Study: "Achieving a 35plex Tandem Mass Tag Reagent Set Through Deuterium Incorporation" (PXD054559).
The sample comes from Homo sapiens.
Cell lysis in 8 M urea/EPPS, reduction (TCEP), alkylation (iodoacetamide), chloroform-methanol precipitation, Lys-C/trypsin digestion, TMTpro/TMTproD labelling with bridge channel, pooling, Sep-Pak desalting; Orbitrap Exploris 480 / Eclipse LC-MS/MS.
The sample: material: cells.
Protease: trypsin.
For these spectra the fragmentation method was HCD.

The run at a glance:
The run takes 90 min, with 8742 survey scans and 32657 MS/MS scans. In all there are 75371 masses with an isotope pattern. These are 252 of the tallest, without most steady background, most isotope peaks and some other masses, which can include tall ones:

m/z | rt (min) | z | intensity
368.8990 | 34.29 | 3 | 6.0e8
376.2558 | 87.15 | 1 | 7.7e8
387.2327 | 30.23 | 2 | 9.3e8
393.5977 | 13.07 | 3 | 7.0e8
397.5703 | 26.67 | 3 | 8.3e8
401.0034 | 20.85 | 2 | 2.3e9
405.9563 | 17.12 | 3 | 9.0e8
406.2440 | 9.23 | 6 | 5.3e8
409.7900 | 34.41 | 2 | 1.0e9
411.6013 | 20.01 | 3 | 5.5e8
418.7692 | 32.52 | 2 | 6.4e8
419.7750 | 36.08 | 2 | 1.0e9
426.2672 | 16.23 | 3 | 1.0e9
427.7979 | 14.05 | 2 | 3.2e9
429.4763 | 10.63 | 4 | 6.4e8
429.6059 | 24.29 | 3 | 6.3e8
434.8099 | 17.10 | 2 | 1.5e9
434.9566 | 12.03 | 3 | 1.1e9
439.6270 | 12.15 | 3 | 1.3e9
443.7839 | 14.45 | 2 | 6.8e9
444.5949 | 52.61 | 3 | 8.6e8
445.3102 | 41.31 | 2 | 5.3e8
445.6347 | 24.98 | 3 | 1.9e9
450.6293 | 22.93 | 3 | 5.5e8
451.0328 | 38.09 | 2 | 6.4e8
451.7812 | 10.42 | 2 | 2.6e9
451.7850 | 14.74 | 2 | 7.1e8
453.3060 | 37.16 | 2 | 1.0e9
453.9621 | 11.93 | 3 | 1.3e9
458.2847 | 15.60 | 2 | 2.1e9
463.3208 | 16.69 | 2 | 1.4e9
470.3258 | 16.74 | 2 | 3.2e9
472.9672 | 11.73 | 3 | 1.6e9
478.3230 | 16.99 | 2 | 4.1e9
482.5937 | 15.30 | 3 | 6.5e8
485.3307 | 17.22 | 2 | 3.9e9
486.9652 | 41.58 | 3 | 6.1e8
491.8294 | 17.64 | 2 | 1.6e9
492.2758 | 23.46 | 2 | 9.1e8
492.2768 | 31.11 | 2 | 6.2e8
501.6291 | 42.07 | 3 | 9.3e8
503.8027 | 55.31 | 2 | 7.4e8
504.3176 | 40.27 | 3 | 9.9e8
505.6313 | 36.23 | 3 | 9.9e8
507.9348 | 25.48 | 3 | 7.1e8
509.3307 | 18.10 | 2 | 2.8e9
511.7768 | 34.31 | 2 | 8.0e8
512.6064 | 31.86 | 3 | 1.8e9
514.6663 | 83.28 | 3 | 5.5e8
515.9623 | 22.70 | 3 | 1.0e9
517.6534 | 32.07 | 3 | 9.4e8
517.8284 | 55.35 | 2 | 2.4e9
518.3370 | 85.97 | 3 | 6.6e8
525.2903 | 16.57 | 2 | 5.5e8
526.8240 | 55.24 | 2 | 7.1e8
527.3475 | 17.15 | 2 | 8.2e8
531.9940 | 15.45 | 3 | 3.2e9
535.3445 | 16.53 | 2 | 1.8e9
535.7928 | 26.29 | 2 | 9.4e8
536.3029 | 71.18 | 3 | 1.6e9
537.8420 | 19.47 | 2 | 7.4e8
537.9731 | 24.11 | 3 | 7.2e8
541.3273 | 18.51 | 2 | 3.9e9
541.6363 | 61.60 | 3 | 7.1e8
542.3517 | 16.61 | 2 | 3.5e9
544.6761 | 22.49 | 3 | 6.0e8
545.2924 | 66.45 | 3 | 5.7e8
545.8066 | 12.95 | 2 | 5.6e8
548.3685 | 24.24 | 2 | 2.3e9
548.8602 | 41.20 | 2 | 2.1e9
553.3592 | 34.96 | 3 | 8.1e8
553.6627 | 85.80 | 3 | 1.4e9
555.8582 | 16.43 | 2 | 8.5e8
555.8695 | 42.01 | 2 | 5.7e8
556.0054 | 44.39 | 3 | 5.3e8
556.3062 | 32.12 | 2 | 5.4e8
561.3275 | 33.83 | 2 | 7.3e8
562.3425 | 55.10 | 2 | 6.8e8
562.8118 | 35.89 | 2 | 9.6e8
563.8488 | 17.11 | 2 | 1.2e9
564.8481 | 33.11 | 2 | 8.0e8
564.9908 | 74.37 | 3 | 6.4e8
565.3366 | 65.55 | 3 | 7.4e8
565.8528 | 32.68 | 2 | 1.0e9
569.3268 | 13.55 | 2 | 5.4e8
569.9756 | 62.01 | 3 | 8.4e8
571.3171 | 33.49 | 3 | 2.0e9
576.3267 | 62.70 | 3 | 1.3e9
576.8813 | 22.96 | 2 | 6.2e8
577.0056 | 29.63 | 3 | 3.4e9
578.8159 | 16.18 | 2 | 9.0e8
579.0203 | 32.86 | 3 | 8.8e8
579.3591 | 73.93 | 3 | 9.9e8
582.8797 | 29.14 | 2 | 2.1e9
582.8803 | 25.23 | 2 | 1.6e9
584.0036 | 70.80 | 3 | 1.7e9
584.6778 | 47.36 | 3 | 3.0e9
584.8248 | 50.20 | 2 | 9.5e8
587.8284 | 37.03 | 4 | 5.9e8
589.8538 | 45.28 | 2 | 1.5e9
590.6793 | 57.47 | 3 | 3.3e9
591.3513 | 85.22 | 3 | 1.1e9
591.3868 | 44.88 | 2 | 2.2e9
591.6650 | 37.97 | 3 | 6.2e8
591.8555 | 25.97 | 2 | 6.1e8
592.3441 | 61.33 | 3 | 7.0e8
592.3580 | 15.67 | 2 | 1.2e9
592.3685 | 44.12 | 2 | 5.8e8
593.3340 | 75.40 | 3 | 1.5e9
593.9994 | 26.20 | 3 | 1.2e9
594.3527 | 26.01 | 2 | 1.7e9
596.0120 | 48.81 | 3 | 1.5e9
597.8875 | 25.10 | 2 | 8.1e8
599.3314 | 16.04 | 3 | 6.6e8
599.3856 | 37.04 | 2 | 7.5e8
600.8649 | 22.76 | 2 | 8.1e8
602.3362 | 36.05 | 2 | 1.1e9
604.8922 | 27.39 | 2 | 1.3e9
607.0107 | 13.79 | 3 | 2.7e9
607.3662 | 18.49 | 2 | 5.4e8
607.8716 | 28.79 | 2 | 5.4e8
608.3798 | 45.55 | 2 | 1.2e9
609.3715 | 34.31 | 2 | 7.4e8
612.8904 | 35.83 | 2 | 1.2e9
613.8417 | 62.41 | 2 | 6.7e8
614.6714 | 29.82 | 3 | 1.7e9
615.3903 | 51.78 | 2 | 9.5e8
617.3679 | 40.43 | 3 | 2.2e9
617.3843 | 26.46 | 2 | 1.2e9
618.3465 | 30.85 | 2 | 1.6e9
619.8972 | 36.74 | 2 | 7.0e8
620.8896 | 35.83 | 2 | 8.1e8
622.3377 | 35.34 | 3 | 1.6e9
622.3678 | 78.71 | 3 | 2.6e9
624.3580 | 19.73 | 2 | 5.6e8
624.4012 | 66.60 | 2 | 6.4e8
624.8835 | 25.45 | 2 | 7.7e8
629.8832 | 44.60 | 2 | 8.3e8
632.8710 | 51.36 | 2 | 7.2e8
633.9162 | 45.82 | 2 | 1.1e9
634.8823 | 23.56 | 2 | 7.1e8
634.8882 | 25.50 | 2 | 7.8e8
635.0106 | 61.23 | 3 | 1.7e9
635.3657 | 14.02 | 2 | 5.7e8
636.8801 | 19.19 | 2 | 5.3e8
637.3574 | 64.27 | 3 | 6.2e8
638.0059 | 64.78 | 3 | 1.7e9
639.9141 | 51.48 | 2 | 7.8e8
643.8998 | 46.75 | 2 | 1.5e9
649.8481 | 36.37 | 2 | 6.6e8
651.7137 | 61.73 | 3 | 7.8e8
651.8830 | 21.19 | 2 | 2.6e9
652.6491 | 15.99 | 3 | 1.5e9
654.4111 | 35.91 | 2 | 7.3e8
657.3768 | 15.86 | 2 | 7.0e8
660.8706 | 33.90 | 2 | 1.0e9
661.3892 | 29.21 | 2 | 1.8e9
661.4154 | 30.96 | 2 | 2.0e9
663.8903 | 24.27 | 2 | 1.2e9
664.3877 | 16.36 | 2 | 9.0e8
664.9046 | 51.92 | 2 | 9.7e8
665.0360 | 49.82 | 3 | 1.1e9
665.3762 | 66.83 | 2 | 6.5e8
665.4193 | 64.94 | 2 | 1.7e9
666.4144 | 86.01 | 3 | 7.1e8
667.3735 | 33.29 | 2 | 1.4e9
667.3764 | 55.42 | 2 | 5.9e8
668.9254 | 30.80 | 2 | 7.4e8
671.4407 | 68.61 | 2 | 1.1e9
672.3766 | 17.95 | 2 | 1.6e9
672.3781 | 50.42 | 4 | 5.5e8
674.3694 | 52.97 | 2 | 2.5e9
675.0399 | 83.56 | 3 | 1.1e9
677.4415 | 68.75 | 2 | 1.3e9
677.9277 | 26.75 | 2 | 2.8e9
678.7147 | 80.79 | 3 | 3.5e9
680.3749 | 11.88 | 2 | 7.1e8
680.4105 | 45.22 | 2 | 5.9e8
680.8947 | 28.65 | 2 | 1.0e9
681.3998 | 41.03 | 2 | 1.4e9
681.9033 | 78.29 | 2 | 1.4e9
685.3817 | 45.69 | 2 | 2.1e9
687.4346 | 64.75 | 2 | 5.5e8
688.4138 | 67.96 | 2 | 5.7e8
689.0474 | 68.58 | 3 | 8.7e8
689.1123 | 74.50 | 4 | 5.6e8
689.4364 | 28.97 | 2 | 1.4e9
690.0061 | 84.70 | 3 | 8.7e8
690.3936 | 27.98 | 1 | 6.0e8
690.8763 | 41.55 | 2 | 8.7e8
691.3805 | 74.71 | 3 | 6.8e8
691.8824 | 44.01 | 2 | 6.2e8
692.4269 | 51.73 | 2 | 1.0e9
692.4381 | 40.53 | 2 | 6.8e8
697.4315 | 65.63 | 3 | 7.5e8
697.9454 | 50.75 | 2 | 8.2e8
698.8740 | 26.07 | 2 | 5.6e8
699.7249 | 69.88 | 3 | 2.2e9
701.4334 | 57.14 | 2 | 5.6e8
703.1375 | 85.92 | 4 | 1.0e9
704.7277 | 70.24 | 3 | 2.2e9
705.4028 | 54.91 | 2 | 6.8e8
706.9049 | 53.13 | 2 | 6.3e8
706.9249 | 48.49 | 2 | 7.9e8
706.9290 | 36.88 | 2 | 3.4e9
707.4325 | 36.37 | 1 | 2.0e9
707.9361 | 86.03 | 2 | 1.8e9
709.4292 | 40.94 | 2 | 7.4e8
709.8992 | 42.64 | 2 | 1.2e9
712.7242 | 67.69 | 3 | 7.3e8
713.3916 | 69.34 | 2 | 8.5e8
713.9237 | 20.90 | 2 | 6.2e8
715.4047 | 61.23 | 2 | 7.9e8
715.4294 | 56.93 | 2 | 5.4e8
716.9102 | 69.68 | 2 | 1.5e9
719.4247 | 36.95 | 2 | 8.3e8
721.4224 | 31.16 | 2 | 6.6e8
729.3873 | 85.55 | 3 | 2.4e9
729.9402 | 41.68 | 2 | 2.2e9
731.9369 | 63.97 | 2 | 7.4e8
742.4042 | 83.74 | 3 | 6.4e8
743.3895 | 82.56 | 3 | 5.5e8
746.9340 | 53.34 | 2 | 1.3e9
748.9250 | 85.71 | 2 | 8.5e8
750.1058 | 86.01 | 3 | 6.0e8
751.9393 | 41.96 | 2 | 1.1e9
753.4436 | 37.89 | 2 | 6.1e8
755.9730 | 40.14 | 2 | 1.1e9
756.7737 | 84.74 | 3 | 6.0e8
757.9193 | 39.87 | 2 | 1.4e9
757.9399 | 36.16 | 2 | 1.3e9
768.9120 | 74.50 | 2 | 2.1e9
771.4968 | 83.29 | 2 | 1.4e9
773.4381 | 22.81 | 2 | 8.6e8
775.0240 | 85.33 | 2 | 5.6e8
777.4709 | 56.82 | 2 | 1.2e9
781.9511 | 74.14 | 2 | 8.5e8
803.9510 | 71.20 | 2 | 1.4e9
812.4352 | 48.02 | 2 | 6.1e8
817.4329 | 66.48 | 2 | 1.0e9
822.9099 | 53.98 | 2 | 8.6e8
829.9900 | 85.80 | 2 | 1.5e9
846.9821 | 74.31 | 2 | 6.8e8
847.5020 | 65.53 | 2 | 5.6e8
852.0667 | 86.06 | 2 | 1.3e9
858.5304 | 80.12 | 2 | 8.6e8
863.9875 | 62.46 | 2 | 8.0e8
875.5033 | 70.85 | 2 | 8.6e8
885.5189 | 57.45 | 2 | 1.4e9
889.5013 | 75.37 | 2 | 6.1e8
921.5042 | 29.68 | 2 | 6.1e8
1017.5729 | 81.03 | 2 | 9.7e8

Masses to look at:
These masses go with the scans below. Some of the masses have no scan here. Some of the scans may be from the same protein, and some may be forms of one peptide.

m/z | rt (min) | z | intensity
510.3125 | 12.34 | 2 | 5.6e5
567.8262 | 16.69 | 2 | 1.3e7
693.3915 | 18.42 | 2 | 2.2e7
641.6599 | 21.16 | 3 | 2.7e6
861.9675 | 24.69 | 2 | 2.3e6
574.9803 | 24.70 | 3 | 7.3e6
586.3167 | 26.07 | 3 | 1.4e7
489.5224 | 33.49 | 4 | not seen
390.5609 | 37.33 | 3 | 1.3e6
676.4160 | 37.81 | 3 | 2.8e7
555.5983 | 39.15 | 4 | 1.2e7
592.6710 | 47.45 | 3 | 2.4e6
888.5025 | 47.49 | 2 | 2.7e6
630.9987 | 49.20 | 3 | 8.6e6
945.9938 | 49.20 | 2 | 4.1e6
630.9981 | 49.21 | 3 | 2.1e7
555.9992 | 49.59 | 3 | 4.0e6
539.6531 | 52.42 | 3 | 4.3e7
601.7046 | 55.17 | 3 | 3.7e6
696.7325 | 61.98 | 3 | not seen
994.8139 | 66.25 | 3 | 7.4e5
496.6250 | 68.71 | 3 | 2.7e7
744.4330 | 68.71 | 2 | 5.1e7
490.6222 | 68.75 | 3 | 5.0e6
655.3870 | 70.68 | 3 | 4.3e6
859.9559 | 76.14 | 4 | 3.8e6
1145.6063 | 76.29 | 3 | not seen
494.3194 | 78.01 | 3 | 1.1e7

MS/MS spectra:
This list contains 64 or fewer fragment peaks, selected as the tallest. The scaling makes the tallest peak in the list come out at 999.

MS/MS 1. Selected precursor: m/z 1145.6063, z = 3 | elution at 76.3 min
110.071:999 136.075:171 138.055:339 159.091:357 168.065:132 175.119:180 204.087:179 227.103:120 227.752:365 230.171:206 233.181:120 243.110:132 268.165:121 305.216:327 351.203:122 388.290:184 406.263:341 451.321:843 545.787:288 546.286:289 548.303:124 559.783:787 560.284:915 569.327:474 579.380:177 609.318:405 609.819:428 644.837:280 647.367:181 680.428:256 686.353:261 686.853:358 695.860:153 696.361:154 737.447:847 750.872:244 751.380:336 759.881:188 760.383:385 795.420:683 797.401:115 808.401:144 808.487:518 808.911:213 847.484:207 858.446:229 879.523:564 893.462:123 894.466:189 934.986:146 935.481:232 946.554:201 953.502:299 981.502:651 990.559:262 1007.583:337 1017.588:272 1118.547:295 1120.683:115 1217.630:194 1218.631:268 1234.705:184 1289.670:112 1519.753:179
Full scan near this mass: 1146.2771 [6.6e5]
Proposed sequence: (tmtpro)-TYPEWHVATEPVATWQNIQAAGTQK(tmtpro) (confident, 99%)
Matched peaks: 451.321 [y1 +K(tmtpro)]; 579.380 [y2 +Q]; 680.428 [y3 +T]; 737.447 [y4 +G]; 808.487 [y5 +A]; 879.523 [y6 +A]; 1007.583 [y7 +Q]; 1234.705 [y9 +NI]; 406.263 [b1 +(tmtpro)-T]; 569.327 [b2 +Y]; 795.420 [b4 +PE]; 981.502 [b5 +W]; 559.783 [b6 2+ +H]; 1217.630 [b7 +V]; 609.318 [b7 2+]; 644.837 [b8 2+ +A]; 759.881 [b10 2+ +TE]; 808.401 [b11 2+ +P]; 893.462 [b13 2+ +VA]; 990.559 [y7-NH3]; 686.353 [b9-H2O 2+]; 750.872 [b10-H2O 2+]; 934.986 [b14-H2O 2+]; 953.502 [a5]; 227.103 [int PE]; 243.110 [int QN]; 268.165 [int PVA]; 110.071 [immonium H]; 136.075 [immonium Y]; 159.091 [immonium W]; 305.216 [cleaved tag]; 560.284 [b6 2+ iso1]; 609.819 [b7 2+ iso1]; 686.853 [b9-H2O 2+ iso1]; 751.380 [b10-H2O 2+ iso1]; 935.481 [b14-H2O 2+ iso1]; 1218.631 [b7 iso1]

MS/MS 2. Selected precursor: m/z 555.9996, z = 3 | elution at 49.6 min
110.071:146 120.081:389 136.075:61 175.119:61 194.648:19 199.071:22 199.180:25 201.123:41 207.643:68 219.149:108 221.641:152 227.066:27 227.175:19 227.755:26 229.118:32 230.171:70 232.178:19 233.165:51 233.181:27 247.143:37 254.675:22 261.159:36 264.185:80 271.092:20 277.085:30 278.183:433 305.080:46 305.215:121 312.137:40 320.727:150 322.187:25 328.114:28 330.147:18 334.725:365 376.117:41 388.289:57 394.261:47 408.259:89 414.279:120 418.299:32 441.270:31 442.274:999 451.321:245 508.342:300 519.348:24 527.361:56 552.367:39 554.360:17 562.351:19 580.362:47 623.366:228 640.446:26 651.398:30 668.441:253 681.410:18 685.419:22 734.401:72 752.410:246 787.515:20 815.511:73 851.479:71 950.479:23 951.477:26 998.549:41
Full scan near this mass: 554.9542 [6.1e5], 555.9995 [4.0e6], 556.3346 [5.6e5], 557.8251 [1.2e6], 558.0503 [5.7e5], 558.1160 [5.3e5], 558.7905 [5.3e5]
Proposed sequence: (tmtpro)-HILFVEDGK(tmtpro) (confident, 99%)
Matched peaks: 451.321 [y1 +K(tmtpro)]; 508.342 [y2 +G]; 254.675 [y2 2+]; 623.366 [y3 +D]; 752.410 [y4 +E]; 851.479 [y5 +V]; 998.549 [y6 +F]; 442.274 [b1 +(tmtpro)-H]; 221.641 [b1 2+]; 278.183 [b2 2+ +I]; 668.441 [b3 +L]; 334.725 [b3 2+]; 815.511 [b4 +F]; 408.259 [b4 2+]; 734.401 [y4-H2O]; 414.279 [a1]; 527.361 [a2]; 640.446 [a3]; 787.515 [a4]; 199.180 [int IL-CO]; 201.123 [int VE-CO]; 219.149 [int FV-CO]; 227.175 [int IL]; 229.118 [int VE]; 233.165 [int LF-CO]; 247.143 [int FV]; 261.159 [int LF]; 110.071 [immonium H]; 120.081 [immonium F]; 305.215 [cleaved tag]

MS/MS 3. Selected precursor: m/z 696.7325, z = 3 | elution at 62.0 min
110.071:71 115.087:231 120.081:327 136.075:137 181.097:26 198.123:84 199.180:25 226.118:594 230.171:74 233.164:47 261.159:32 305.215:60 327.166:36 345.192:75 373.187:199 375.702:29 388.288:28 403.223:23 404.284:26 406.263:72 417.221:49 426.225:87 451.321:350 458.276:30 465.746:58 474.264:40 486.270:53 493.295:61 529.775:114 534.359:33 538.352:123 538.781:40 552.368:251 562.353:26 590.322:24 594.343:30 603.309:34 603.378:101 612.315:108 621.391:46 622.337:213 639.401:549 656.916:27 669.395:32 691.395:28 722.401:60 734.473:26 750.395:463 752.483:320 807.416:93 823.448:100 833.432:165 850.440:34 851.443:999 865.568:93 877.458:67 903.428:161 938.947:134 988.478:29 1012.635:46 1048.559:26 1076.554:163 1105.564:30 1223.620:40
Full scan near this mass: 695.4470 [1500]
Proposed sequence: (tmtpro)-TSEQTPQFLLSTK(tmtpro) (confident, 99%)
Matched peaks: 451.321 [y1 +K(tmtpro)]; 552.368 [y2 +T]; 639.401 [y3 +S]; 752.483 [y4 +L]; 865.568 [y5 +L]; 1012.635 [y6 +F]; 406.263 [b1 +(tmtpro)-T]; 493.295 [b2 +S]; 622.337 [b3 +E]; 750.395 [b4 +Q]; 851.443 [b5 +T]; 1076.554 [b7 +PQ]; 1223.620 [b8 +F]; 534.359 [y2-H2O]; 621.391 [y3-H2O]; 734.473 [y4-H2O]; 833.432 [b5-H2O]; 594.343 [a3]; 722.401 [a4]; 823.448 [a5]; 1048.559 [a7]; 198.123 [int PQ-CO]; 226.118 [int PQ]; 233.164 [int FL-CO]; 261.159 [int FL]; 327.166 [int QTP]; 373.187 [int PQF]; 486.270 [int PQFL]; 120.081 [immonium F]; 305.215 [cleaved tag]

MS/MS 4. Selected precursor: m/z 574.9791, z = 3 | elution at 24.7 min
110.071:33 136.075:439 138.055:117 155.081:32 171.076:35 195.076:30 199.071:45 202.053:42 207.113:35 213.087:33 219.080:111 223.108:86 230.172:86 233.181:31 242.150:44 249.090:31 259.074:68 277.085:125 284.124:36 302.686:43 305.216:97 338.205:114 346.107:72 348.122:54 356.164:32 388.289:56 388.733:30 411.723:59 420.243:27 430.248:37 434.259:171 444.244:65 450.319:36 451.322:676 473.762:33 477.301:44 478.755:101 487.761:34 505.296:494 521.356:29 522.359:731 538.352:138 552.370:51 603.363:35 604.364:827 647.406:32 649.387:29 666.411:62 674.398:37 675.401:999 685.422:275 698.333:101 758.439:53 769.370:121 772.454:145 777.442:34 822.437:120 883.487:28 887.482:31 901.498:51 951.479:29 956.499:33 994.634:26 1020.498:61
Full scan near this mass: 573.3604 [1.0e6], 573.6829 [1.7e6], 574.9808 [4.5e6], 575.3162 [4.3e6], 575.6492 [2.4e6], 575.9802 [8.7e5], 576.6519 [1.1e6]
Proposed sequence: (tmtpro)-EAVAM(ox)ESYAK(tmtpro) (confident, 99%)
Matched peaks: 451.322 [y1 +K(tmtpro)]; 522.359 [y2 +A]; 685.422 [y3 +Y]; 772.454 [y4 +S]; 901.498 [y5 +E]; 434.259 [b1 +(tmtpro)-E]; 505.296 [b2 +A]; 604.364 [b3 +V]; 675.401 [b4 +A]; 822.437 [b5 +M(ox)]; 951.479 [b6 +E]; 883.487 [y5-H2O]; 758.439 [b5-CH4SO]; 887.482 [b6-CH4SO]; 1020.498 [b7-H2O]; 477.301 [a2]; 647.406 [a4]; 219.080 [int AM(ox)]; 242.150 [int AVA]; 249.090 [int M(ox)E-CO]; 259.074 [int M(ox)E-H2O]; 277.085 [int M(ox)E]; 348.122 [int AM(ox)E]; 136.075 [immonium Y]; 305.216 [cleaved tag]

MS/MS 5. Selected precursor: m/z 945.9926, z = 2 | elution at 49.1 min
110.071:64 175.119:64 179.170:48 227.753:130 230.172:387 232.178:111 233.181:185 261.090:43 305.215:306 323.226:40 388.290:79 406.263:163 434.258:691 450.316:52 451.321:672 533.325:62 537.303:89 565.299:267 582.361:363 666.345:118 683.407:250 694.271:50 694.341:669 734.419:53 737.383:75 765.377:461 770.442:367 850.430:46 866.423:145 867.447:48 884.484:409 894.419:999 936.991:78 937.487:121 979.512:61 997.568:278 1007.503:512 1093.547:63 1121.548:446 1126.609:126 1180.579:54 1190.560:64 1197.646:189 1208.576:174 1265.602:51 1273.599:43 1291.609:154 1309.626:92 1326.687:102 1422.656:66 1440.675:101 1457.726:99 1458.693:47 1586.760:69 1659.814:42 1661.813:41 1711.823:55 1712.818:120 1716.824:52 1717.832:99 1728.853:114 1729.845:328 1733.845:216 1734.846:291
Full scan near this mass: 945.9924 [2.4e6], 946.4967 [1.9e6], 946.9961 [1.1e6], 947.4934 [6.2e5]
Proposed sequence: (tmtpro)-EMEAELNSTMK(tmtpro) (confident, 99%)
Matched peaks: 451.321 [y1 +K(tmtpro)]; 582.361 [y2 +M]; 683.407 [y3 +T]; 770.442 [y4 +S]; 884.484 [y5 +N]; 997.568 [y6 +L]; 1126.609 [y7 +E]; 1197.646 [y8 +A]; 1326.687 [y9 +E]; 1457.726 [y10 +M]; 434.258 [b1 +(tmtpro)-E]; 565.299 [b2 +M]; 694.341 [b3 +E]; 765.377 [b4 +A]; 894.419 [b5 +E]; 1007.503 [b6 +L]; 1121.548 [b7 +N]; 1208.576 [b8 +S]; 1309.626 [b9 +T]; 1440.675 [b10 +M]; 1190.560 [b8-H2O]; 1291.609 [b9-H2O]; 1422.656 [b10-H2O]; 406.263 [a1]; 537.303 [a2]; 666.345 [a3]; 737.383 [a4]; 866.423 [a5]; 979.512 [a6]; 1093.547 [a7]; 1180.579 [a8]; 936.991 [parent-H2O 2+]; 937.487 [parent-NH3 2+]; 261.090 [int ME]; 305.215 [cleaved tag]

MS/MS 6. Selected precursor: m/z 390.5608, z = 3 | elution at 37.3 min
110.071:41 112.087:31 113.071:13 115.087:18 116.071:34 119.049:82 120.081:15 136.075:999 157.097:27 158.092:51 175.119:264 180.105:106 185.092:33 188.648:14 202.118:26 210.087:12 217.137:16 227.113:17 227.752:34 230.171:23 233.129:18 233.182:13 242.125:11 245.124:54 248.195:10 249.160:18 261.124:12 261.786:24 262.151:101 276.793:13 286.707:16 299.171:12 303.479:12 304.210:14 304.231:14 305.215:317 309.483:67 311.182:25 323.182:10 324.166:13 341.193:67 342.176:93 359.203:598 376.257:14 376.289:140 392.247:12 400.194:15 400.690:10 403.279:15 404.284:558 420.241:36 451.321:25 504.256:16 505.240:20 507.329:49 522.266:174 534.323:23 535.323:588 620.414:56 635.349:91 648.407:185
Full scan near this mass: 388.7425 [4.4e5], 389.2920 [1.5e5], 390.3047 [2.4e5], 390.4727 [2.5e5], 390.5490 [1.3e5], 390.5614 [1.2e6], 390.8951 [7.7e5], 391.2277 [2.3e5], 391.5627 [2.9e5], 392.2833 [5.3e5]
Proposed sequence: (tmtpro)-VMLYPSR (confident, 99%)
Matched peaks: 175.119 [y1 +R]; 262.151 [y2 +S]; 359.203 [y3 +P]; 180.105 [y3 2+]; 522.266 [y4 +Y]; 635.349 [y5 +L]; 404.284 [b1 +(tmtpro)-V]; 535.323 [b2 +M]; 648.407 [b3 +L]; 158.092 [y1-NH3]; 245.124 [y2-NH3]; 341.193 [y3-H2O]; 342.176 [y3-NH3]; 504.256 [y4-H2O]; 505.240 [y4-NH3]; 376.289 [a1]; 507.329 [a2]; 620.414 [a3]; 157.097 [int PS-CO]; 185.092 [int PS]; 233.129 [int YP-CO]; 261.124 [int YP]; 112.087 [immonium R-NH3]; 136.075 [immonium Y]; 305.215 [cleaved tag]

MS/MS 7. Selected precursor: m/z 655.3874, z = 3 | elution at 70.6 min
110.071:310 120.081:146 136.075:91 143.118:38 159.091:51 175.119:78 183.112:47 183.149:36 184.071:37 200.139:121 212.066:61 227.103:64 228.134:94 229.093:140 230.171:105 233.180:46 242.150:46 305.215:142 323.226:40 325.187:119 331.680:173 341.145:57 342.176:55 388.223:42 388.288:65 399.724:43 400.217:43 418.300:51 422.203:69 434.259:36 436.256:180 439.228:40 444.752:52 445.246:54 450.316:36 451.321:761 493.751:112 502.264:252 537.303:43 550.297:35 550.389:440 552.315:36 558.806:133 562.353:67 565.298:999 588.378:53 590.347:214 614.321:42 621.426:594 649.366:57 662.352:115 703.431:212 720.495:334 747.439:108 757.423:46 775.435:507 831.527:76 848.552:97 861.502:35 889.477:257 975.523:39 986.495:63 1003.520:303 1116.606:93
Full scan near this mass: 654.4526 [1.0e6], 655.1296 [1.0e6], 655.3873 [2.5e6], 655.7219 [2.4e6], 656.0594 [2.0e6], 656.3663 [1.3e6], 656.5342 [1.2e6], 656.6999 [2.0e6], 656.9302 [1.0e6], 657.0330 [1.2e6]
Proposed sequence: (tmtpro)-MEPLNNLQVAVK(tmtpro) (confident, 99%)
Matched peaks: 451.321 [y1 +K(tmtpro)]; 550.389 [y2 +V]; 621.426 [y3 +A]; 720.495 [y4 +V]; 848.552 [y5 +Q]; 436.256 [b1 +(tmtpro)-M]; 565.298 [b2 +E]; 662.352 [b3 +P]; 775.435 [b4 +L]; 889.477 [b5 +N]; 1003.520 [b6 +N]; 1116.606 [b7 +L]; 831.527 [y5-NH3]; 757.423 [b4-H2O]; 986.495 [b6-NH3]; 537.303 [a2]; 747.439 [a4]; 975.523 [a6]; 200.139 [int LN-CO]; 227.103 [int EP]; 228.134 [int LN]; 229.093 [int NN]; 242.150 [int LQ]; 325.187 [int PLN]; 342.176 [int LNN]; 439.228 [int PLNN]; 552.315 [int PLNNL]; 305.215 [cleaved tag]

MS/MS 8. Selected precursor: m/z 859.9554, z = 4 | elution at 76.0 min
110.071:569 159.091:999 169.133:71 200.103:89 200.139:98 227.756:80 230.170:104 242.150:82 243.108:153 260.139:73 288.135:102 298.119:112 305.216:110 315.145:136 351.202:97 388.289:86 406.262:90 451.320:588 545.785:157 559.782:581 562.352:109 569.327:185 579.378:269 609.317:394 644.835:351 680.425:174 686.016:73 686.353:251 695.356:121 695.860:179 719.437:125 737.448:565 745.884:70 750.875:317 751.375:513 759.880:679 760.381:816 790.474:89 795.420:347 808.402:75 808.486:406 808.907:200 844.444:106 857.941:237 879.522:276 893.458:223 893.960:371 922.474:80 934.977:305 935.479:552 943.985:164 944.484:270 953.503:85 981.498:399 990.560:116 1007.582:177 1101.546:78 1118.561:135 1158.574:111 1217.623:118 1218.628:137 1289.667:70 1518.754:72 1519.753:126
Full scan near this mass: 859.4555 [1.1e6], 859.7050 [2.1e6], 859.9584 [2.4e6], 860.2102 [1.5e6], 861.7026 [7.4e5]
Proposed sequence: (tmtpro)-TYPEWHVATEPVATWQNIQAAGTQK(tmtpro) via the M+2 peak (likely, 65%); or (tmtpro)-TYPEWHVATEPVATWQ(deam)NIQAAGTQK(tmtpro) via the M+1 peak (unlikely, 15%); or (tmtpro)-TYPEWHVATEPVATWQN(deam)IQAAGTQK(tmtpro) via the M+1 peak (unlikely, 15%)
Either deamidation, or the instrument picked a heavier isotope.
Matched peaks for the first candidate: 451.320 [y1 +K(tmtpro)]; 579.378 [y2 +Q]; 680.425 [y3 +T]; 737.448 [y4 +G]; 808.486 [y5 +A]; 879.522 [y6 +A]; 1007.582 [y7 +Q]; 406.262 [b1 +(tmtpro)-T]; 569.327 [b2 +Y]; 795.420 [b4 +PE]; 981.498 [b5 +W]; 1118.561 [b6 +H]; 559.782 [b6 2+]; 1217.623 [b7 +V]; 609.317 [b7 2+]; 644.835 [b8 2+ +A]; 695.356 [b9 2+ +T]; 1518.754 [b10 +E]; 759.880 [b10 2+]; 808.402 [b11 2+ +P]; 857.941 [b12 2+ +V]; 893.458 [b13 2+ +A]; 943.985 [b14 2+ +T]; 562.352 [y2-NH3]; 719.437 [y4-H2O]; 790.474 [y5-H2O]; 990.560 [y7-NH3]; 686.353 [b9-H2O 2+]; 750.875 [b10-H2O 2+]; 934.977 [b14-H2O 2+]; 953.503 [a5]; 200.103 [int QA]; 242.150 [int IQ]; 243.108 [int QN]; 260.139 [int TW-CO]; 288.135 [int TW]; 315.145 [int WQ]; 110.071 [immonium H]; 159.091 [immonium W]; 305.216 [cleaved tag]; 695.860 [b9 2+ iso1]; 751.375 [b10-H2O 2+ iso1]; 760.381 [b10 2+ iso1]; 808.907 [b11 2+ iso1]; 893.960 [b13 2+ iso1]; 935.479 [b14-H2O 2+ iso1]; 944.484 [b14 2+ iso1]; 1218.628 [b7 iso1]; 1519.753 [b10 iso1]

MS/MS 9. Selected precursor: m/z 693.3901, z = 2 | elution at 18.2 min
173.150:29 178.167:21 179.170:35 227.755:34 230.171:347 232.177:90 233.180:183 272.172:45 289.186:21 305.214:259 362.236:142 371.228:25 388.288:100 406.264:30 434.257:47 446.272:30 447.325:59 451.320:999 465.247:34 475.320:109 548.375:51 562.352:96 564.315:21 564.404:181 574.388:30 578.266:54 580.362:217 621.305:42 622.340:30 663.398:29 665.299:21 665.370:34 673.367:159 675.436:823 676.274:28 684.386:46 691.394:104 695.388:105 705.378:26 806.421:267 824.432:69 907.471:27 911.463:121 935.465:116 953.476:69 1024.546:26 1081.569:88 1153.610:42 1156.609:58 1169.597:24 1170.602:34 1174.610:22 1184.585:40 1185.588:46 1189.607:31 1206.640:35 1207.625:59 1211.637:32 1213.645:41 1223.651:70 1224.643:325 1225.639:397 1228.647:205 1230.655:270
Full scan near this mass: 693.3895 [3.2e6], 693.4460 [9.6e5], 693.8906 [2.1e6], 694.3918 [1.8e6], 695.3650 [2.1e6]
Proposed sequence: (tmtpro)-GLSEDEK(tmtpro) (confident, 99%)
Matched peaks: 451.320 [y1 +K(tmtpro)]; 580.362 [y2 +E]; 695.388 [y3 +D]; 824.432 [y4 +E]; 911.463 [y5 +S]; 1024.546 [y6 +L]; 362.236 [b1 +(tmtpro)-G]; 475.320 [b2 +L]; 562.352 [b3 +S]; 691.394 [b4 +E]; 806.421 [b5 +D]; 935.465 [b6 +E]; 447.325 [a2]; 663.398 [a4]; 907.471 [a6]; 684.386 [parent-H2O 2+]; 305.214 [cleaved tag]

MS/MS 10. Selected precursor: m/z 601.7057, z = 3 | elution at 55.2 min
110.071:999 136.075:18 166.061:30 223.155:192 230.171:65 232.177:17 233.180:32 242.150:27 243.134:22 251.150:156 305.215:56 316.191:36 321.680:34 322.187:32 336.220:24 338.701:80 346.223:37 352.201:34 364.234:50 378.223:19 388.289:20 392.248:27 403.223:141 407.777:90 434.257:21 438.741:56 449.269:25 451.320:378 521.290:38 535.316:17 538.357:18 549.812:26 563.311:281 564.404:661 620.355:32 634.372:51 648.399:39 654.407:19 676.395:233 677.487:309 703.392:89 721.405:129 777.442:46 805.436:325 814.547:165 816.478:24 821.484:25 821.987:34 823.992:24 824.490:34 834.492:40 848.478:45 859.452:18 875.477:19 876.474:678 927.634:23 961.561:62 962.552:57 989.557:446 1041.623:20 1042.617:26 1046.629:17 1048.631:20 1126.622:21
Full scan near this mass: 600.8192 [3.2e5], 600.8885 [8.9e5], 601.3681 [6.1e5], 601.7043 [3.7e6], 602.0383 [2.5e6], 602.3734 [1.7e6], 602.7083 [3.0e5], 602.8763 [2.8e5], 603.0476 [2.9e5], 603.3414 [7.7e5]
Proposed sequence: (tmtpro)-SGNLEAIHIIK(tmtpro) (confident, 99%)
Matched peaks: 451.320 [y1 +K(tmtpro)]; 564.404 [y2 +I]; 677.487 [y3 +I]; 814.547 [y4 +H]; 407.777 [y4 2+]; 927.634 [y5 +I]; 392.248 [b1 +(tmtpro)-S]; 449.269 [b2 +G]; 563.311 [b3 +N]; 676.395 [b4 +L]; 805.436 [b5 +E]; 876.474 [b6 +A]; 989.557 [b7 +I]; 1126.622 [b8 +H]; 620.355 [b9 2+ +I]; 859.452 [b6-NH3]; 535.316 [a3]; 648.399 [a4]; 777.442 [a5]; 848.478 [a6]; 961.561 [a7]; 223.155 [int IH-CO]; 243.134 [int LE]; 251.150 [int IH]; 322.187 [int AIH]; 364.234 [int IHI]; 110.071 [immonium H]; 305.215 [cleaved tag]

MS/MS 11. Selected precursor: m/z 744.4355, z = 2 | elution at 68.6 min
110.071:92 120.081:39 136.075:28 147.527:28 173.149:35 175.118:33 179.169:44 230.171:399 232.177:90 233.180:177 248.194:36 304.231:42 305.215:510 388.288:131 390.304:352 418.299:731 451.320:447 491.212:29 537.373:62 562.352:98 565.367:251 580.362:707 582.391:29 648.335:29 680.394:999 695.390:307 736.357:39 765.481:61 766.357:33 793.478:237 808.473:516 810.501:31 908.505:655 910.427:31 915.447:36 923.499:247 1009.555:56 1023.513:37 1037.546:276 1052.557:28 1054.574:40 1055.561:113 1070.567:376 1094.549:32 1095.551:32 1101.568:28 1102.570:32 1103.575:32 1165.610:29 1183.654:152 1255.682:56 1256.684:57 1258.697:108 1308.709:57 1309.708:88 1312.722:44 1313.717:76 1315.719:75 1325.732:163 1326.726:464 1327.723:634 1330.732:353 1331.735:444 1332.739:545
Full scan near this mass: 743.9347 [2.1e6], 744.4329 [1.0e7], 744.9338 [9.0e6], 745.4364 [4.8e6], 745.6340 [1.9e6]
Proposed sequence: (tmtpro)-LFDLDEK(tmtpro) (confident, 99%)
Matched peaks: 451.320 [y1 +K(tmtpro)]; 580.362 [y2 +E]; 695.390 [y3 +D]; 808.473 [y4 +L]; 923.499 [y5 +D]; 1070.567 [y6 +F]; 418.299 [b1 +(tmtpro)-L]; 565.367 [b2 +F]; 680.394 [b3 +D]; 793.478 [b4 +L]; 908.505 [b5 +D]; 1037.546 [b6 +E]; 562.352 [y2-H2O]; 1052.557 [y6-H2O]; 390.304 [a1]; 537.373 [a2]; 765.481 [a4]; 1009.555 [a6]; 491.212 [int FDLD]; 120.081 [immonium F]; 305.215 [cleaved tag]

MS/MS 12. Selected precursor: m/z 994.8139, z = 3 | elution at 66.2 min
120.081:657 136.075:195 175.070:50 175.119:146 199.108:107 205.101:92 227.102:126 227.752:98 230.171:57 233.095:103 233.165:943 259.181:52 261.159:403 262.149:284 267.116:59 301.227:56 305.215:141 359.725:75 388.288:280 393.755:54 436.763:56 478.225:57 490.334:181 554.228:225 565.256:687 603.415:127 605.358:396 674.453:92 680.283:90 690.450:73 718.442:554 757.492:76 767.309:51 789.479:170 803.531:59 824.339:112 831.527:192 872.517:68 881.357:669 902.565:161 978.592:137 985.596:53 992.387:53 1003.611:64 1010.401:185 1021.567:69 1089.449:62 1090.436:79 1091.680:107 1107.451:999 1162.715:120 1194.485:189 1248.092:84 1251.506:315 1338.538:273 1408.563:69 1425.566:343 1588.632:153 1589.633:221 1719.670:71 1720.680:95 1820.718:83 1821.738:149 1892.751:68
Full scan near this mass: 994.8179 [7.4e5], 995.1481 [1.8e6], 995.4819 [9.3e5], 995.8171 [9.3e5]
Proposed sequence: FILDGK(tmtpro)LATMYSSGSPEGGSDSSESR (confident, 99%)
Matched peaks: 175.119 [y1 +R]; 262.149 [y2 +S]; 478.225 [y4 +SE]; 565.256 [y5 +S]; 680.283 [y6 +D]; 767.309 [y7 +S]; 824.339 [y8 +G]; 881.357 [y9 +G]; 1010.401 [y10 +E]; 1107.451 [y11 +P]; 554.228 [y11 2+]; 1194.485 [y12 +S]; 1251.506 [y13 +G]; 1338.538 [y14 +S]; 1425.566 [y15 +S]; 1588.632 [y16 +Y]; 1719.670 [y17 +M]; 1820.718 [y18 +T]; 261.159 [b2 +FI]; 978.592 [b6]; 1091.680 [b7 +L]; 1162.715 [b8 +A]; 992.387 [y10-H2O]; 1089.449 [y11-H2O]; 1090.436 [y11-NH3]; 233.165 [a2]; 175.070 [int SS]; 199.108 [int PE-CO]; 205.101 [int TM-CO]; 227.102 [int PE]; 233.095 [int TM]; 603.415 [int GK(tmtpro)L]; 605.358 [int DGK(tmtpro)]; 674.453 [int GK(tmtpro)LA]; 718.442 [int LDGK(tmtpro)]; 120.081 [immonium F]; 136.075 [immonium Y]; 305.215 [cleaved tag]; 1589.633 [y16 iso1]; 1720.680 [y17 iso1]

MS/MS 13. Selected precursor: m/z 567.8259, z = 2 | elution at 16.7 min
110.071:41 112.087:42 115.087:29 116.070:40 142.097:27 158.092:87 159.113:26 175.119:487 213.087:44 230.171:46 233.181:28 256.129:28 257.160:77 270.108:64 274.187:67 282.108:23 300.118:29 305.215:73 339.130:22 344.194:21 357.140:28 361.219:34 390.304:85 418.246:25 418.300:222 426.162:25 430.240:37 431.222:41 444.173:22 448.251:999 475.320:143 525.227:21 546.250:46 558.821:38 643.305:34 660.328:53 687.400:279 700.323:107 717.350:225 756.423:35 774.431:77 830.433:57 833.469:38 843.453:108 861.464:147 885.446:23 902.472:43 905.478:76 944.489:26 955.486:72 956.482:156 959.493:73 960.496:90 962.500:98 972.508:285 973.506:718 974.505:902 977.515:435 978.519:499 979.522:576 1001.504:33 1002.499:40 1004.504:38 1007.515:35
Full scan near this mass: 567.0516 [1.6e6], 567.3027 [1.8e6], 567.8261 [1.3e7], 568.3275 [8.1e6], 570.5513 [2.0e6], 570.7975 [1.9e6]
Proposed sequence: (tmtpro)-LGPDSSVR (confident, 99%)
Matched peaks: 175.119 [y1 +R]; 274.187 [y2 +V]; 361.219 [y3 +S]; 448.251 [y4 +S]; 660.328 [y6 +PD]; 717.350 [y7 +G]; 418.300 [b1 +(tmtpro)-L]; 475.320 [b2 +G]; 687.400 [b4 +PD]; 774.431 [b5 +S]; 861.464 [b6 +S]; 158.092 [y1-NH3]; 257.160 [y2-NH3]; 344.194 [y3-NH3]; 430.240 [y4-H2O]; 431.222 [y4-NH3]; 546.250 [y5-NH3]; 643.305 [y6-NH3]; 700.323 [y7-NH3]; 756.423 [b5-H2O]; 843.453 [b6-H2O]; 390.304 [a1]; 833.469 [a6]; 558.821 [parent-H2O 2+]; 213.087 [int PD]; 270.108 [int GPD]; 282.108 [int PDS-H2O]; 300.118 [int PDS]; 357.140 [int GPDS]; 112.087 [immonium R-NH3]; 305.215 [cleaved tag]

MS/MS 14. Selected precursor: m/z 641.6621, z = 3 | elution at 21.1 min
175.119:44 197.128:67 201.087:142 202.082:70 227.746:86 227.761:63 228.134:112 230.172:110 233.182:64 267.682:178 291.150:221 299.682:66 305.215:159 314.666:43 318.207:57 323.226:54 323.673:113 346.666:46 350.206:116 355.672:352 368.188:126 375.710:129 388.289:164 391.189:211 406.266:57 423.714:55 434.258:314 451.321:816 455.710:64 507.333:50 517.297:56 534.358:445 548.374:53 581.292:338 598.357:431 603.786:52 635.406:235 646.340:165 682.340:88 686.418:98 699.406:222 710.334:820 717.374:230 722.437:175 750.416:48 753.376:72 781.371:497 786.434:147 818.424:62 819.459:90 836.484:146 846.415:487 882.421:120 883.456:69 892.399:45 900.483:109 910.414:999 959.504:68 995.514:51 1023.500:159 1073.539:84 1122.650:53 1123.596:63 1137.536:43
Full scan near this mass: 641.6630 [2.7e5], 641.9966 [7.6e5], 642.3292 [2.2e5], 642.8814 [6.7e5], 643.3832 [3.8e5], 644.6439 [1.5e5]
Proposed sequence: (tmtpro)-EM(ox)EAELNSTM(ox)K(tmtpro) (confident, 99%)
Matched peaks: 451.321 [y1 +K(tmtpro)]; 598.357 [y2 +M(ox)]; 299.682 [y2 2+]; 699.406 [y3 +T]; 350.206 [y3 2+]; 786.434 [y4 +S]; 900.483 [y5 +N]; 434.258 [b1 +(tmtpro)-E]; 581.292 [b2 +M(ox)]; 710.334 [b3 +E]; 781.371 [b4 +A]; 910.414 [b5 +E]; 1023.500 [b6 +L]; 1137.536 [b7 +N]; 534.358 [y2-CH4SO]; 267.682 [y2-CH4SO 2+]; 635.406 [y3-CH4SO]; 318.207 [y3-CH4SO 2+]; 722.437 [y4-CH4SO]; 836.484 [y5-CH4SO]; 883.456 [y5-NH3]; 517.297 [b2-CH4SO]; 646.340 [b3-CH4SO]; 717.374 [b4-CH4SO]; 846.415 [b5-CH4SO]; 892.399 [b5-H2O]; 959.504 [b6-CH4SO]; 1073.539 [b7-CH4SO]; 406.266 [a1]; 682.340 [a3]; 753.376 [a4]; 882.421 [a5]; 201.087 [int EA]; 202.082 [int NS]; 228.134 [int LN]; 305.215 [cleaved tag]

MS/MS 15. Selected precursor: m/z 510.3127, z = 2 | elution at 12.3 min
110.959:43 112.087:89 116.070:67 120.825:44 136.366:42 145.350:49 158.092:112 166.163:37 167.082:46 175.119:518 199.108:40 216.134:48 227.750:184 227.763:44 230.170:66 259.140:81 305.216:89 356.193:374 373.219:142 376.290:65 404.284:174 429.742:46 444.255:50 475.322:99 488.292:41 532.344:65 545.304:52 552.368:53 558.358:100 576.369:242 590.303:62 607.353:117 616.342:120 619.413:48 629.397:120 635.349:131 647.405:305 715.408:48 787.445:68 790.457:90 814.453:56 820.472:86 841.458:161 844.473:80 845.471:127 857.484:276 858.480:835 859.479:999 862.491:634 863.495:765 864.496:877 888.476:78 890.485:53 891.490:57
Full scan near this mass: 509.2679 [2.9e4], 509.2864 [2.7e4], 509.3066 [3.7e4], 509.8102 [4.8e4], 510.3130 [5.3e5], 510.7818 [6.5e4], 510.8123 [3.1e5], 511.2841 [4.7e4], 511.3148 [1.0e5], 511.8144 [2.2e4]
Proposed sequence: (tmtpro)-VATAPTR (confident, 98%)
Matched peaks: 175.119 [y1 +R]; 373.219 [y3 +PT]; 444.255 [y4 +A]; 545.304 [y5 +T]; 616.342 [y6 +A]; 404.284 [b1 +(tmtpro)-V]; 475.322 [b2 +A]; 576.369 [b3 +T]; 647.405 [b4 +A]; 158.092 [y1-NH3]; 259.140 [y2-NH3]; 356.193 [y3-NH3]; 558.358 [b3-H2O]; 629.397 [b4-H2O]; 376.290 [a1]; 619.413 [a4]; 112.087 [immonium R-NH3]; 305.216 [cleaved tag]

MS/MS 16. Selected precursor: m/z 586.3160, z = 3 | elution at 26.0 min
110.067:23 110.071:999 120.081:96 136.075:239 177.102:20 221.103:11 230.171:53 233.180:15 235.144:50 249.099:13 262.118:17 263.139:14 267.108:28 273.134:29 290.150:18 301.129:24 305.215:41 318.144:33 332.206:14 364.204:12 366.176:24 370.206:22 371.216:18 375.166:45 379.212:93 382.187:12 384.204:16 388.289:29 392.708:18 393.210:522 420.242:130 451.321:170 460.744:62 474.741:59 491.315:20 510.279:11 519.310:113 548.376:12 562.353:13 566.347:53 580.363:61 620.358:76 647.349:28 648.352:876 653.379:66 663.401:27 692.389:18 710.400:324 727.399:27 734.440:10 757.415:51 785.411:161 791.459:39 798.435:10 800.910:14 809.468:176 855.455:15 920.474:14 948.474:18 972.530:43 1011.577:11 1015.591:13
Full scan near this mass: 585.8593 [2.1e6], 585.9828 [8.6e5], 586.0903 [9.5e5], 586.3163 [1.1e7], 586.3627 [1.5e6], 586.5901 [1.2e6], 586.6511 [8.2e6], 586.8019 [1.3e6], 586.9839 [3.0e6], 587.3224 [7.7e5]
Proposed sequence: (tmtpro)-DVEHYVGSDK(tmtpro) (confident, 99%)
Matched peaks: 451.321 [y1 +K(tmtpro)]; 566.347 [y2 +D]; 653.379 [y3 +S]; 710.400 [y4 +G]; 809.468 [y5 +V]; 972.530 [y6 +Y]; 420.242 [b1 +(tmtpro)-D]; 519.310 [b2 +V]; 648.352 [b3 +E]; 785.411 [b4 +H]; 393.210 [b4 2+]; 948.474 [b5 +Y]; 474.741 [b5 2+]; 692.389 [y4-H2O]; 791.459 [y5-H2O]; 384.204 [b4-H2O 2+]; 491.315 [a2]; 620.358 [a3]; 757.415 [a4]; 920.474 [a5]; 235.144 [int YV-CO]; 249.099 [int EH-H2O]; 263.139 [int YV]; 267.108 [int EH]; 273.134 [int HY-CO]; 301.129 [int HY]; 366.176 [int VEH]; 110.071 [immonium H]; 136.075 [immonium Y]; 305.215 [cleaved tag]

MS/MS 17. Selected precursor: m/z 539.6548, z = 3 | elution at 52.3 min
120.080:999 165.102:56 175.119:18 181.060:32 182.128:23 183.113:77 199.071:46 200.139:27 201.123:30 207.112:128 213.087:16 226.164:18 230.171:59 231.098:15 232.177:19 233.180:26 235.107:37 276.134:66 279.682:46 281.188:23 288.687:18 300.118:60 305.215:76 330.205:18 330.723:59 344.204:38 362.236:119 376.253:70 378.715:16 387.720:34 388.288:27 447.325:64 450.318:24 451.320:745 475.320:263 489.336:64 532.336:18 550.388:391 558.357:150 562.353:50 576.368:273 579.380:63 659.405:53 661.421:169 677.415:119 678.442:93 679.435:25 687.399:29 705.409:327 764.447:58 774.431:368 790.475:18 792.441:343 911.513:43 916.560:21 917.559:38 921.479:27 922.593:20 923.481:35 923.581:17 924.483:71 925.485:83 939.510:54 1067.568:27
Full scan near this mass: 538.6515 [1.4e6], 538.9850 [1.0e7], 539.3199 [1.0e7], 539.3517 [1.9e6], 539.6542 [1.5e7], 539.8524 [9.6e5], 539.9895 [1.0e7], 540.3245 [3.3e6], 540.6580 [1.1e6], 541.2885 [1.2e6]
Proposed sequence: (tmtpro)-GITESFQVK(tmtpro) (confident, 99%)
Matched peaks: 451.320 [y1 +K(tmtpro)]; 226.164 [y1 2+]; 550.388 [y2 +V]; 678.442 [y3 +Q]; 362.236 [b1 +(tmtpro)-G]; 475.320 [b2 +I]; 576.368 [b3 +T]; 705.409 [b4 +E]; 792.441 [b5 +S]; 939.510 [b6 +F]; 1067.568 [b7 +Q]; 661.421 [y3-NH3]; 558.357 [b3-H2O]; 687.399 [b4-H2O]; 774.431 [b5-H2O]; 447.325 [a2]; 677.415 [a4]; 764.447 [a5]; 911.513 [a6]; 207.112 [int SF-CO]; 213.087 [int TE-H2O]; 231.098 [int TE]; 235.107 [int SF]; 276.134 [int FQ]; 120.080 [immonium F]; 305.215 [cleaved tag]

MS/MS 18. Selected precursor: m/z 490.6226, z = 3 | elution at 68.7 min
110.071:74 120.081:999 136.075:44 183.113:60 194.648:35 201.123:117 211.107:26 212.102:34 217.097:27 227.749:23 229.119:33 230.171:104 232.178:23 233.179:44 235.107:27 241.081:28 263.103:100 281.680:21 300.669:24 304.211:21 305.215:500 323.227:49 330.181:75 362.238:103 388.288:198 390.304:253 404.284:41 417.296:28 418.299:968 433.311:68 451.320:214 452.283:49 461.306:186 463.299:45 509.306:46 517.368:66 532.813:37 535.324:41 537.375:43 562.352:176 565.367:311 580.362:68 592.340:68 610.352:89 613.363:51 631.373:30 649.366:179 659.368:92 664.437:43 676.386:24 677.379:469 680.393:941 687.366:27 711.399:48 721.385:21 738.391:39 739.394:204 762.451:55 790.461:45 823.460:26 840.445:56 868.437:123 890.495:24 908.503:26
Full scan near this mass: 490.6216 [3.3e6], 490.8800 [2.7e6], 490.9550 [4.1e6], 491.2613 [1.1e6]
Compared with scan 11, the neutral mass is about 18.01 Da lighter. Recurring here: scan 11's b1, b2, b3, y1 and y2. Moved by the same mass: scan 11's b5 to 890.495, y3 to 677.379, y4 to 790.461.
Proposed sequence: (tmtpro)-LFDLD(-h2o)EK(tmtpro) (possible, 55%); or (tmtpro)-LFDLDE(-h2o)K(tmtpro) (unlikely, 35%)
Too few site-determining ions to place the modification firmly.
Matched peaks for the first candidate: 451.320 [y1 +K(tmtpro)]; 580.362 [y2 +E]; 677.379 [y3 +D(-h2o)]; 790.461 [y4 +L]; 418.299 [b1 +(tmtpro)-L]; 565.367 [b2 +F]; 680.393 [b3 +D]; 890.495 [b5 +LD(-h2o)]; 433.311 [y1-H2O]; 562.352 [y2-H2O]; 281.680 [y2-H2O 2+]; 659.368 [y3-H2O]; 390.304 [a1]; 537.375 [a2]; 183.113 [int LD(-h2o)-CO]; 201.123 [int DL-CO]; 211.107 [int LD(-h2o)]; 229.119 [int DL]; 235.107 [int FD-CO]; 263.103 [int FD]; 120.081 [immonium F]; 305.215 [cleaved tag]

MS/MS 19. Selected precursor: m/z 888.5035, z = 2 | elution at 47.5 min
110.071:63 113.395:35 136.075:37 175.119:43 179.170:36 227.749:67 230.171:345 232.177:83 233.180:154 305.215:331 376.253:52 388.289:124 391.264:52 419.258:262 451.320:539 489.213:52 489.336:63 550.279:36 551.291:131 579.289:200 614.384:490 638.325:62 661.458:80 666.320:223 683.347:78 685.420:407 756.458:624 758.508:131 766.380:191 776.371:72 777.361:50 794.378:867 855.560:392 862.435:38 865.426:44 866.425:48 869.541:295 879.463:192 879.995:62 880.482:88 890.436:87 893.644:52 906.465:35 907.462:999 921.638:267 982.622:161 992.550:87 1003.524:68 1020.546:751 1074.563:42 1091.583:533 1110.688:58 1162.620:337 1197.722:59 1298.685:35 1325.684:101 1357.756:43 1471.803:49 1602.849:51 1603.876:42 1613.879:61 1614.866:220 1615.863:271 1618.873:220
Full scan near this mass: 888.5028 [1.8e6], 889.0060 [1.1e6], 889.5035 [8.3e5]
Proposed sequence: (tmtpro)-NC(cam)SQLIAAYK(tmtpro) (confident, 99%)
Matched peaks: 451.320 [y1 +K(tmtpro)]; 614.384 [y2 +Y]; 685.420 [y3 +A]; 756.458 [y4 +A]; 869.541 [y5 +I]; 982.622 [y6 +L]; 1110.688 [y7 +Q]; 1197.722 [y8 +S]; 1357.756 [y9 +C(cam)]; 419.258 [b1 +(tmtpro)-N]; 579.289 [b2 +C(cam)]; 666.320 [b3 +S]; 794.378 [b4 +Q]; 907.462 [b5 +L]; 1020.546 [b6 +I]; 1091.583 [b7 +A]; 1162.620 [b8 +A]; 1325.684 [b9 +Y]; 776.371 [b4-H2O]; 890.436 [b5-NH3]; 1003.524 [b6-NH3]; 1074.563 [b7-NH3]; 391.264 [a1]; 551.291 [a2]; 638.325 [a3]; 766.380 [a4]; 879.463 [a5]; 992.550 [a6]; 879.995 [parent-NH3 2+]; 489.213 [int C(cam)SQL]; 136.075 [immonium Y]; 305.215 [cleaved tag]

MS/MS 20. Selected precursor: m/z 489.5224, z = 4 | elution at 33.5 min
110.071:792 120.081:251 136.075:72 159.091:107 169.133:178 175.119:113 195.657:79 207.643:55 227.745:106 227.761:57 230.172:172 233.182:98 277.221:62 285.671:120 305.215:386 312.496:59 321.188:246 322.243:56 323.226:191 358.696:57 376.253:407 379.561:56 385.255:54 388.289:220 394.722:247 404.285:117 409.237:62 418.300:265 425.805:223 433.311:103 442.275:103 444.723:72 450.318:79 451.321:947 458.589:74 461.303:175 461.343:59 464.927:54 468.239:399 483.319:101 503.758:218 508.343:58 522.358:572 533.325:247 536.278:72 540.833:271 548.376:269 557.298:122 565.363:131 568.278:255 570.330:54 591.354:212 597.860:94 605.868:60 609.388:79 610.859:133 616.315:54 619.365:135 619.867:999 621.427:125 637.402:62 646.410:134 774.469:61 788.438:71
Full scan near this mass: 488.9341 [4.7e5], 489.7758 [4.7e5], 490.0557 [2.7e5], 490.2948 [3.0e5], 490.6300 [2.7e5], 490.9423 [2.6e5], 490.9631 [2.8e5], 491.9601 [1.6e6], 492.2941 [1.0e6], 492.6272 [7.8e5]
Proposed sequence: (tmtpro)-HQAFM(ox)AELAANK(tmtpro) (confident, 99%)
Matched peaks: 451.321 [y1 +K(tmtpro)]; 565.363 [y2 +N]; 442.275 [b1 +(tmtpro)-H]; 570.330 [b2 +Q]; 285.671 [b2 2+]; 321.188 [b3 2+ +A]; 788.438 [b4 +F]; 394.722 [b4 2+]; 468.239 [b5 2+ +M(ox)]; 503.758 [b6 2+ +A]; 568.278 [b7 2+ +E]; 433.311 [y1-H2O]; 619.365 [y3-NH3]; 616.315 [b8-NH3 2+]; 110.071 [immonium H]; 120.081 [immonium F]; 305.215 [cleaved tag]

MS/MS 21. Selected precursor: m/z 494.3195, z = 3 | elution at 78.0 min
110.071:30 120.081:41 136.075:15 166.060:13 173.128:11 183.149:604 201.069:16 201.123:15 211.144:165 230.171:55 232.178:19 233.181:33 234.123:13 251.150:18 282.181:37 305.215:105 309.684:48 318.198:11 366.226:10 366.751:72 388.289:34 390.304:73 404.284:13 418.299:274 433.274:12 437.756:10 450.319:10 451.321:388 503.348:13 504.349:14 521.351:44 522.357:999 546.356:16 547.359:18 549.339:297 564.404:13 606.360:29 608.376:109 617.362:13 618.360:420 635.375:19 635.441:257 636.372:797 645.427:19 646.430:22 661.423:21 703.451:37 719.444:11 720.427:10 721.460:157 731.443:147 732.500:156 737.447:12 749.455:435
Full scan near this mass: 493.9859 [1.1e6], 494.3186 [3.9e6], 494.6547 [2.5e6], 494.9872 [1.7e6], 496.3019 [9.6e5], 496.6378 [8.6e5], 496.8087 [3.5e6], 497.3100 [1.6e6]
Proposed sequence: (tmtpro)-LMSLPIAK(tmtpro) (confident, 99%)
Matched peaks: 451.321 [y1 +K(tmtpro)]; 522.357 [y2 +A]; 635.441 [y3 +I]; 732.500 [y4 +P]; 366.751 [y4 2+]; 418.299 [b1 +(tmtpro)-L]; 549.339 [b2 +M]; 636.372 [b3 +S]; 749.455 [b4 +L]; 504.349 [y2-H2O]; 618.360 [b3-H2O]; 731.443 [b4-H2O]; 390.304 [a1]; 608.376 [a3]; 721.460 [a4]; 173.128 [int SL-CO]; 183.149 [int LP-CO]; 201.123 [int SL]; 211.144 [int LP]; 282.181 [int PIA]; 305.215 [cleaved tag]

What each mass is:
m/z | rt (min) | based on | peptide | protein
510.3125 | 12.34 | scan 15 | (tmtpro)-VATAPTR | EAPP
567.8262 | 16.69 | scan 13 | (tmtpro)-LGPDSSVR | HECTD1
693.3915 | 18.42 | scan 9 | (tmtpro)-GLSEDEK(tmtpro) | HECTD1
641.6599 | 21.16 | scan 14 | (tmtpro)-EM(ox)EAELNSTM(ox)K(tmtpro) | EAPP
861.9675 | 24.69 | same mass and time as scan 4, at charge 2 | (tmtpro)-EAVAM(ox)ESYAK(tmtpro) | CCT2
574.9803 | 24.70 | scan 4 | (tmtpro)-EAVAM(ox)ESYAK(tmtpro) | CCT2
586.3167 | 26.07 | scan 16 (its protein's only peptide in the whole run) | (tmtpro)-DVEHYVGSDK(tmtpro) | PHF8 (rests on one peptide)
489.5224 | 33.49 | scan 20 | (tmtpro)-HQAFM(ox)AELAANK(tmtpro) | SPTBN2
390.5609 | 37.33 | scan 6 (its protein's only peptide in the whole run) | (tmtpro)-VMLYPSR | RPL35A (rests on one peptide)
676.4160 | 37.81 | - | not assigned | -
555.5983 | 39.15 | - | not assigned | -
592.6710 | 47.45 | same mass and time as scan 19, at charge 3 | (tmtpro)-NC(cam)SQLIAAYK(tmtpro) | HECTD1
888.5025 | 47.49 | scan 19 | (tmtpro)-NC(cam)SQLIAAYK(tmtpro) | HECTD1
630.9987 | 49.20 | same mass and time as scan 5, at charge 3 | (tmtpro)-EMEAELNSTMK(tmtpro) | EAPP
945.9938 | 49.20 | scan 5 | (tmtpro)-EMEAELNSTMK(tmtpro) | EAPP
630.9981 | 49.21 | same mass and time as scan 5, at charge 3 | (tmtpro)-EMEAELNSTMK(tmtpro) | EAPP
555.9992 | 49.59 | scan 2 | (tmtpro)-HILFVEDGK(tmtpro) | AP1B1
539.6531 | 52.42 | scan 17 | (tmtpro)-GITESFQVK(tmtpro) | CCT2
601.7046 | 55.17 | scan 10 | (tmtpro)-SGNLEAIHIIK(tmtpro) | CCT2
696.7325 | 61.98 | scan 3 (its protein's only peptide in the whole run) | (tmtpro)-TSEQTPQFLLSTK(tmtpro) | MCM8 (rests on one peptide)
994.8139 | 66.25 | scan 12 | FILDGK(tmtpro)LATMYSSGSPEGGSDSSESR | HECTD1
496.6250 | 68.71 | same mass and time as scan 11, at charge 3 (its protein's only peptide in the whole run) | (tmtpro)-LFDLDEK(tmtpro) | SAAL1 (rests on one peptide)
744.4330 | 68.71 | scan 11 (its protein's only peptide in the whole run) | (tmtpro)-LFDLDEK(tmtpro) | SAAL1 (rests on one peptide)
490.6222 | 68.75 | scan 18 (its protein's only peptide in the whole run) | (tmtpro)-LFDLD(-h2o)EK(tmtpro) (site uncertain) | SAAL1 (rests on one peptide)
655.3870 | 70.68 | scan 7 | (tmtpro)-MEPLNNLQVAVK(tmtpro) | AP1B1 (or a close relative)
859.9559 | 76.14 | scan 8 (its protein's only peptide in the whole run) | (tmtpro)-TYPEWHVATEPVATWQNIQAAGTQK(tmtpro) via the M+2 peak (uncertain) | DGUOK (rests on one peptide)
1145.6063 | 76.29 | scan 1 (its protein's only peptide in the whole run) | (tmtpro)-TYPEWHVATEPVATWQNIQAAGTQK(tmtpro) | DGUOK (rests on one peptide)
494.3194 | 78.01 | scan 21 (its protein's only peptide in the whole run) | (tmtpro)-LMSLPIAK(tmtpro) | C6orf89 (rests on one peptide)

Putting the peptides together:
- Scans 2 and 7: 2 peptides of AP-1 complex subunit beta-1 (AP1B1, Q10567). These scans cover residues 806-817 and 832-840 of its 949 residues. 1 of the peptides could also come from a close relative.
- Scans 4, 10 and 17: 3 peptides of T-complex protein 1 subunit beta (CCT2, P78371). These scans cover residues 193-203, 432-441 and 492-500 of its 535 residues.
- Scans 5, 14 and 15: 2 peptides of E2F-associated phosphoprotein (EAPP, Q56P03). These scans cover residues 64-74 and 94-100 of its 285 residues.
- Scans 9, 12, 13 and 19: 4 peptides of E3 ubiquitin-protein ligase HECTD1 (HECTD1, Q9ULT8). These scans cover residues 696-721, 1464-1471, 1943-1952 and 2378-2384 of its 2610 residues.